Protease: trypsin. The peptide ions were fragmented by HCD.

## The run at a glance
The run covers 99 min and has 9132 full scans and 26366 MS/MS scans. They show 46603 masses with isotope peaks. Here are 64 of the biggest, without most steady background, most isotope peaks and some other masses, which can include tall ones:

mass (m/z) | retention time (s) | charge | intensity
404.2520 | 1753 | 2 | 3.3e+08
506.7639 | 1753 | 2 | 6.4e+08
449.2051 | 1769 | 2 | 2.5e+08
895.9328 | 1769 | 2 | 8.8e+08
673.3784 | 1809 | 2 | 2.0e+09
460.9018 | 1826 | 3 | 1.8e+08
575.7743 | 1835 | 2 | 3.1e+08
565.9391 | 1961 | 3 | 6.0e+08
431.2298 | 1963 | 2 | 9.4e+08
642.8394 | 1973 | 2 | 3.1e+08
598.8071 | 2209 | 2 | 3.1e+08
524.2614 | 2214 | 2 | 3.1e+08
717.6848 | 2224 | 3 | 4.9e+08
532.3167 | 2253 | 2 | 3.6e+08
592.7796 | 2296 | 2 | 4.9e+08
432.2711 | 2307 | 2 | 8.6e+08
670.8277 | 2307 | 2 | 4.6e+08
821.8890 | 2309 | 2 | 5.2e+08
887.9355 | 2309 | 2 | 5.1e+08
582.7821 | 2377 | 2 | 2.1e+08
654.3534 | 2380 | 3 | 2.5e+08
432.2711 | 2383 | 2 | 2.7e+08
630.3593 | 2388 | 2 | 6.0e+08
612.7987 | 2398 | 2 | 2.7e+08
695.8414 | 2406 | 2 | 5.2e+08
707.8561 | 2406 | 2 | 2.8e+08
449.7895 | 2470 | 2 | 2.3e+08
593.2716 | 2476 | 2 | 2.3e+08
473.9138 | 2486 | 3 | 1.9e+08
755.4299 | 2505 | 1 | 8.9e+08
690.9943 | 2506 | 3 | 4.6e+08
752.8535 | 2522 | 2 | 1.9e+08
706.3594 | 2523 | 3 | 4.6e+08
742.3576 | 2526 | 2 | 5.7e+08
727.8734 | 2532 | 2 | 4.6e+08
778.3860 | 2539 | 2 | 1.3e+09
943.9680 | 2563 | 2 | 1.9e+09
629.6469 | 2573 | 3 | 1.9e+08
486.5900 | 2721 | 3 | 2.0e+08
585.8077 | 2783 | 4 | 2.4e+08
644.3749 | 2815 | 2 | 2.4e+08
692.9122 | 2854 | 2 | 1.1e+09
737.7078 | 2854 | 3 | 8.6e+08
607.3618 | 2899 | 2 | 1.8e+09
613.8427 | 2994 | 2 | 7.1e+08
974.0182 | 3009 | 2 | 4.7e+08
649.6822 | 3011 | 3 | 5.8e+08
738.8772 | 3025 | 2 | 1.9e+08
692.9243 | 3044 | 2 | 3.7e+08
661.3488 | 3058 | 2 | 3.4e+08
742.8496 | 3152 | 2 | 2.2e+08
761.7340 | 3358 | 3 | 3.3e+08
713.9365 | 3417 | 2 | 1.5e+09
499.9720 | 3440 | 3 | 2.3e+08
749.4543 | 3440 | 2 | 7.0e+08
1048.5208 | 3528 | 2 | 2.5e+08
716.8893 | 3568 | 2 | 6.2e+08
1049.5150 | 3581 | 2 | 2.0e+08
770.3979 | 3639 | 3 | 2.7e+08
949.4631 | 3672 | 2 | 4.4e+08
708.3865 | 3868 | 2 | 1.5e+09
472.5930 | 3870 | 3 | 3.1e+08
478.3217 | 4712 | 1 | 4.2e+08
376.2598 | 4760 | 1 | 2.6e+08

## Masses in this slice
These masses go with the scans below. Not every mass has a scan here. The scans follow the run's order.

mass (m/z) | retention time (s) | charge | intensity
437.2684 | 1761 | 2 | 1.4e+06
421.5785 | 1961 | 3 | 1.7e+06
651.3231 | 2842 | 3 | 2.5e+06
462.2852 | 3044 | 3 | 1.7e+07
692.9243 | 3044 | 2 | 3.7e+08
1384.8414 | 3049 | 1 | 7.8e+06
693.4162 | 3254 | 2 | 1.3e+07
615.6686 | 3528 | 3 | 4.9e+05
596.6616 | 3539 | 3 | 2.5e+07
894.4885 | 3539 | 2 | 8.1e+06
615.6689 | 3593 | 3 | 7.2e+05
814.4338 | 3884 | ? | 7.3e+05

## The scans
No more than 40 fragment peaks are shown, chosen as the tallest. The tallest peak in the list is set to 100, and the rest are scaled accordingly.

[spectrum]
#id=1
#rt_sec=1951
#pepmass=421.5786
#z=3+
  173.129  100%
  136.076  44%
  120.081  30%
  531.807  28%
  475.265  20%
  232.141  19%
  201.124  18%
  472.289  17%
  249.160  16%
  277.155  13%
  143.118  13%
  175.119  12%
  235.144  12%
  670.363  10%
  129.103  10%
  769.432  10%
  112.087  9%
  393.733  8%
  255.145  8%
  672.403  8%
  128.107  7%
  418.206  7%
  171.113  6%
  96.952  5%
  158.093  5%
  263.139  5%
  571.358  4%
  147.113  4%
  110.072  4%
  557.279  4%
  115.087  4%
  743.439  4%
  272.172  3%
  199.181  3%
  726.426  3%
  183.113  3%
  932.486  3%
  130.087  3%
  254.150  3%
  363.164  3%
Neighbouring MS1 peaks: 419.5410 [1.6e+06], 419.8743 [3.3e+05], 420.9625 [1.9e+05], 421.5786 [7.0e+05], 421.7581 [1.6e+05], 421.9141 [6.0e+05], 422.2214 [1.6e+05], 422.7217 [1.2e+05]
Matched peaks: imm(R-NH3) 112.09 | imm(Y) 136.08 | y1-NH3 158.09 | a2 173.13 | y1 175.12 | b2-H2O 183.11 | b2 201.12 | y2 232.14 | int. YV-CO 235.14 | int. LY-CO 249.16 | int. YV 263.14 | int. LY 277.16 | y7^2+ 393.73 | y4 418.21 | y8^2+ 475.27 | y9^2+ 531.81 | y5-NH3 557.28 | y6-NH3 670.36 | y7-NH3 769.43
Candidate: SLLYVIRGEGR (confident)

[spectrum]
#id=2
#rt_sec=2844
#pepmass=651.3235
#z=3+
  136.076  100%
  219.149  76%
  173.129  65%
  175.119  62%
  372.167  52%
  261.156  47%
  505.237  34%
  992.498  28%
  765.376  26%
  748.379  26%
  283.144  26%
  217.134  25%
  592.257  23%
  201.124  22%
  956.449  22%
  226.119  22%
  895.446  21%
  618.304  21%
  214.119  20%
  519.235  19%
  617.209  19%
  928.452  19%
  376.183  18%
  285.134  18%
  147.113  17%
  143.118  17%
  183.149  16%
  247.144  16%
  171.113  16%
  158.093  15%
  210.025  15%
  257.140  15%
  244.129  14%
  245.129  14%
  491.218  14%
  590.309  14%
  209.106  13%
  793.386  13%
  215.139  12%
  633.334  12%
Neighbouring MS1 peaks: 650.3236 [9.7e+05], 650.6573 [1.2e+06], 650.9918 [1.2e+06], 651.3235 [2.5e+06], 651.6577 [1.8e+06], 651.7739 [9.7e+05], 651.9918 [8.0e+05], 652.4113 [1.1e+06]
Matched peaks: imm(Y) 136.08 | y1 147.11 | a2 219.15 | y2-NH3 244.13 | b2 247.14 | y2 261.16 | int. YAH 372.17 | y3 376.18 | int. YAHF 519.24 | a5 590.31 | y5 592.26 | b5 618.30 | b6 765.38
Candidate: FVYAHFPINASITN[+0.9840]DNK (confident)

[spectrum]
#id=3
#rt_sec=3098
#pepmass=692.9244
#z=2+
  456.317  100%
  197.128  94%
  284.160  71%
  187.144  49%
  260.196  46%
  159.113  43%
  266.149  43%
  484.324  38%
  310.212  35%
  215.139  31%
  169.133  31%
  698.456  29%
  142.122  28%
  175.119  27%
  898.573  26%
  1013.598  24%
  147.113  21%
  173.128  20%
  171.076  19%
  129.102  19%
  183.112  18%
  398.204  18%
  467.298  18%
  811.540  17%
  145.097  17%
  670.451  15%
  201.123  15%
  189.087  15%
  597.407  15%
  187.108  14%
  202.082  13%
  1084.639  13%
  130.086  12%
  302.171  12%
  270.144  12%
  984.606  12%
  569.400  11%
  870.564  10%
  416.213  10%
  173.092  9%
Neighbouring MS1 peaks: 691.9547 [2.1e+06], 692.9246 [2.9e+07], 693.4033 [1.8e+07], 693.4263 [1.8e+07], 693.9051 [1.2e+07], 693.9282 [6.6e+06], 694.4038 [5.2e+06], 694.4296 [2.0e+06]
Matched peaks: y1-H2O 129.10 | y1-NH3 130.09 | y1 147.11 | int. SV-CO 159.11 | int. TS-H2O 171.08 | int. SL-CO 173.13 | int. SL-H2O 183.11 | int. SV 187.11 | a2 187.14 | int. TS 189.09 | b2-H2O 197.13 | int. SL 201.12 | int. NS 202.08 | b2 215.14 | y2 260.20 | b3-H2O 284.16 | b3 302.17 | int. LPV 310.21 | int. NSLT 416.21 | y4 456.32 | y5 569.40 | y6 670.45 | y8 870.56 | y9 984.61
Candidate: ITSVNSLTLPVLK (confident)

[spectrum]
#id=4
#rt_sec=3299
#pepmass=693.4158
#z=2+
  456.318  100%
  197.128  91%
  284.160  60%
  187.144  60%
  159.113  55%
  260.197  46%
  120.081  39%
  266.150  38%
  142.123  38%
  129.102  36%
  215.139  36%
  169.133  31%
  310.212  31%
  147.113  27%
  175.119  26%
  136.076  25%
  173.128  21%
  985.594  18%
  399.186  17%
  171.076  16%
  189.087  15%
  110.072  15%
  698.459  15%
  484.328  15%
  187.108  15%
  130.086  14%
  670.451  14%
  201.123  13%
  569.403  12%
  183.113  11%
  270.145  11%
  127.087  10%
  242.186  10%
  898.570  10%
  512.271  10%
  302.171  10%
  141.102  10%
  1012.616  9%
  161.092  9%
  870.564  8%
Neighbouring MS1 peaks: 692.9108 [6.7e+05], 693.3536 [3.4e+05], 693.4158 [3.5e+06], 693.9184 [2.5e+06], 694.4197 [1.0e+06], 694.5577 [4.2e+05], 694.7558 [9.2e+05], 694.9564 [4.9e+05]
Relative to scan 3, this peptide measures about 0.98 Da heavier. Shared peaks include scan 3's b2, b3, y1, y2, y4, y5, y6 and y8. Moved by the same mass: that scan's y9 to 985.59.
Matched peaks: y1-H2O 129.10 | y1-NH3 130.09 | y1 147.11 | int. SV-CO 159.11 | int. TS-CO 161.09 | int. TS-H2O 171.08 | int. SL-CO 173.13 | int. SL-H2O 183.11 | int. SV 187.11 | a2 187.14 | int. TS 189.09 | b2-H2O 197.13 | int. SL 201.12 | b2 215.14 | y2-H2O 242.19 | y2 260.20 | b3-H2O 284.16 | b3 302.17 | int. LPV 310.21 | y4 456.32 | y5 569.40 | y6 670.45 | y8 870.56 | y9 985.59
Candidate: ITSVN[+0.9840]SLTLPVLK (confident)

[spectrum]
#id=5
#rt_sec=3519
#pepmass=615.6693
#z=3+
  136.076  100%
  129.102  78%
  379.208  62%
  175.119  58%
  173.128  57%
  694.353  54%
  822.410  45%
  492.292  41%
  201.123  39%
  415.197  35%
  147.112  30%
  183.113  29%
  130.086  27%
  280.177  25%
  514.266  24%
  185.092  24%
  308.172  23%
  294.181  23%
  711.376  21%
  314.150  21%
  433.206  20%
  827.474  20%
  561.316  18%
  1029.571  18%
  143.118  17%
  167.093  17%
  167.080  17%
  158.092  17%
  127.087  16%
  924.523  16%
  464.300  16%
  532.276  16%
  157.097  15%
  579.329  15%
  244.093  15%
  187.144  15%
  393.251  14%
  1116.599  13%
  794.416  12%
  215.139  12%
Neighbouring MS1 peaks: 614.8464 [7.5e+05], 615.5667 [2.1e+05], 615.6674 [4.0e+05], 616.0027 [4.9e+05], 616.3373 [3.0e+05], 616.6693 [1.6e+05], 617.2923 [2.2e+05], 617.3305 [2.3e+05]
Matched peaks: y1-H2O 129.10 | y1-NH3 130.09 | y1 147.11 | a1 167.09 | a2 280.18 | y2 294.18 | b2 308.17 | b3 379.21 | y3 393.25 | int. PSFT 433.21 | a4 464.30 | b4 492.29 | int. PSFTV 532.28 | b5-H2O 561.32 | b5 579.33 | b6 694.35 | a7 794.42 | b7 822.41 | y7 827.47 | y8 924.52
Candidate: [+57.0215]-HLALSDQVPSFTVVFK (leaning); H[+57.0215]LALSDQVPSFTVVFK (doubtful)
The peaks do not settle the modification site.

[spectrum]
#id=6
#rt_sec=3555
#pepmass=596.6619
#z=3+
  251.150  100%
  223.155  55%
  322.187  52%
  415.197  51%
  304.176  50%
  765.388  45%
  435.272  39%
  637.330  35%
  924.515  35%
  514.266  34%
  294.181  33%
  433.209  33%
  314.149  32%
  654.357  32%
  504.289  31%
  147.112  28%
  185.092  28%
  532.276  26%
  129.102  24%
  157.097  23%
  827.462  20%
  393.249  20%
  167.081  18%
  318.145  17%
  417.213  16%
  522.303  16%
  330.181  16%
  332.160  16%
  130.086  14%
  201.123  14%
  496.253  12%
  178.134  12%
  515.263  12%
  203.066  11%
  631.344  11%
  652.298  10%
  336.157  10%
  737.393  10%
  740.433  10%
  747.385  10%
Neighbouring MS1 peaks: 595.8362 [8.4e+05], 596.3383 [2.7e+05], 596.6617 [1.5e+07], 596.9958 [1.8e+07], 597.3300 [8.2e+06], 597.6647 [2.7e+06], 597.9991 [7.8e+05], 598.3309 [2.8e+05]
Matched peaks: y1-H2O 129.10 | y1-NH3 130.09 | y1 147.11 | int. PS-CO 157.10 | int. PS-H2O 167.08 | int. PS 185.09 | int. LS 201.12 | int. SD 203.07 | a2 223.16 | b2 251.15 | y2 294.18 | b3-H2O 304.18 | int. PSF-H2O 314.15 | int. SFT-H2O 318.15 | b3 322.19 | int. PSF 332.16 | int. SFT 336.16 | y3 393.25 | int. PSFT 433.21 | b4 435.27 | b5-H2O 504.29 | b5 522.30 | int. PSFTV 532.28 | int. PSFTVV 631.34 | b6 637.33 | a7 737.39 | y6 740.43 | b7 765.39 | y7 827.46 | y8 924.52
Candidate: HLALSDQVPSFTVVFK (confident)

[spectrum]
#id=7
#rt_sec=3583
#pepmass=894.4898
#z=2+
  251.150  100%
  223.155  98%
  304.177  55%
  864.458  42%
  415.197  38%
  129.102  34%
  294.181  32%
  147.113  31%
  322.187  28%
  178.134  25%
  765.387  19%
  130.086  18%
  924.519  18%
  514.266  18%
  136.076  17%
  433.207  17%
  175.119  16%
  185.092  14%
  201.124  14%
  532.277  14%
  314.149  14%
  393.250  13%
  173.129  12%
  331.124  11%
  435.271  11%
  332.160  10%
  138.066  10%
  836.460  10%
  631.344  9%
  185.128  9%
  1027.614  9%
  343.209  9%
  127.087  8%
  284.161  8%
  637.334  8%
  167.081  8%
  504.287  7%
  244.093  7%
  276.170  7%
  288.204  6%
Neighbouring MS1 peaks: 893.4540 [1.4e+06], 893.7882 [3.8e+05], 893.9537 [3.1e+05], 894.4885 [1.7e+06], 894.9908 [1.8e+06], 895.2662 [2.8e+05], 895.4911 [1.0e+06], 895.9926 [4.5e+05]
Same neutral mass as scan 6, at another charge and at about the same time. Recurring here: scan 6's b3, b4, b6, b7, y1, y2, y3 and y8.
Matched peaks: y1-H2O 129.10 | y1-NH3 130.09 | y1 147.11 | int. PS-H2O 167.08 | int. LS-CO 173.13 | int. PS 185.09 | int. LA 185.13 | int. LS 201.12 | a2 223.16 | int. DQ 244.09 | b2 251.15 | y2-H2O 276.17 | int. VPS 284.16 | y2 294.18 | b3-H2O 304.18 | int. PSF-H2O 314.15 | b3 322.19 | int. SDQ 331.12 | int. PSF 332.16 | y3 393.25 | int. PSFT 433.21 | b4 435.27 | int. PSFTV 532.28 | int. PSFTVV 631.34 | b6 637.33 | b7 765.39 | a8 836.46 | b8 864.46 | y8 924.52
Candidate: HLALSDQVPSFTVVFK (confident)

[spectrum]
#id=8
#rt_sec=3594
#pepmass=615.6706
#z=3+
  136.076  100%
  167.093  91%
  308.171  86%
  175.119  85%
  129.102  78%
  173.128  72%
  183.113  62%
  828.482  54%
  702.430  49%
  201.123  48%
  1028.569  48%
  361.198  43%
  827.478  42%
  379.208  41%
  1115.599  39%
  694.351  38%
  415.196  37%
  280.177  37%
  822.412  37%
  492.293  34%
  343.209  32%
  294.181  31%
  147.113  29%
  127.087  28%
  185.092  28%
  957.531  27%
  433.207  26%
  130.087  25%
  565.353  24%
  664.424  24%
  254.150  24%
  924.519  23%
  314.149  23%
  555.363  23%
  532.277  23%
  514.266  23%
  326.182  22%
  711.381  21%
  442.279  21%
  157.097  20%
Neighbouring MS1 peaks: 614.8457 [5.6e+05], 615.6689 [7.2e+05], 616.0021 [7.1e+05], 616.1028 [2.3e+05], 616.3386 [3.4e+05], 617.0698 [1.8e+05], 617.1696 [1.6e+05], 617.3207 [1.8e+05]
Against scan 7, this peptide measures about 57.02 Da heavier. Shared peaks include that scan's y1, y2 and y8. Moved by the same mass: scan 7's b2 to 308.17, b3 to 379.21, b4 to 492.29, b6 to 694.35, b7 to 822.41.
Matched peaks: y1-H2O 129.10 | y1-NH3 130.09 | y1 147.11 | a1 167.09 | a2 280.18 | y2 294.18 | b2 308.17 | b3-H2O 361.20 | b3 379.21 | int. PSFT 433.21 | b4 492.29 | int. PSFTV 532.28 | b6 694.35 | b7 822.41 | y8 924.52
Candidate: [+57.0215]-HLALSDQVPSFTVVFK (tentative); H[+57.0215]LALSDQVPSFTVVFK (doubtful)
The peaks do not settle the modification site.

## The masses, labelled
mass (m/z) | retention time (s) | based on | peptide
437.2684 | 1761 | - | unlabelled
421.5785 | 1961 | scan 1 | SLLYVIRGEGR
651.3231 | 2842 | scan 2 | FVYAHFPINASITN[+0.9840]DNK
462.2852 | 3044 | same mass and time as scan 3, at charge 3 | ITSVNSLTLPVLK
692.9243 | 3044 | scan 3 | ITSVNSLTLPVLK
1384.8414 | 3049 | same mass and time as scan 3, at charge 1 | ITSVNSLTLPVLK
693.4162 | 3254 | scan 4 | ITSVN[+0.9840]SLTLPVLK
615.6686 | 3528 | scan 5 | [+57.0215]-HLALSDQVPSFTVVFK (uncertain)
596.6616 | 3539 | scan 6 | HLALSDQVPSFTVVFK
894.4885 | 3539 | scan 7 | HLALSDQVPSFTVVFK
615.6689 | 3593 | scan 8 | [+57.0215]-HLALSDQVPSFTVVFK (uncertain)
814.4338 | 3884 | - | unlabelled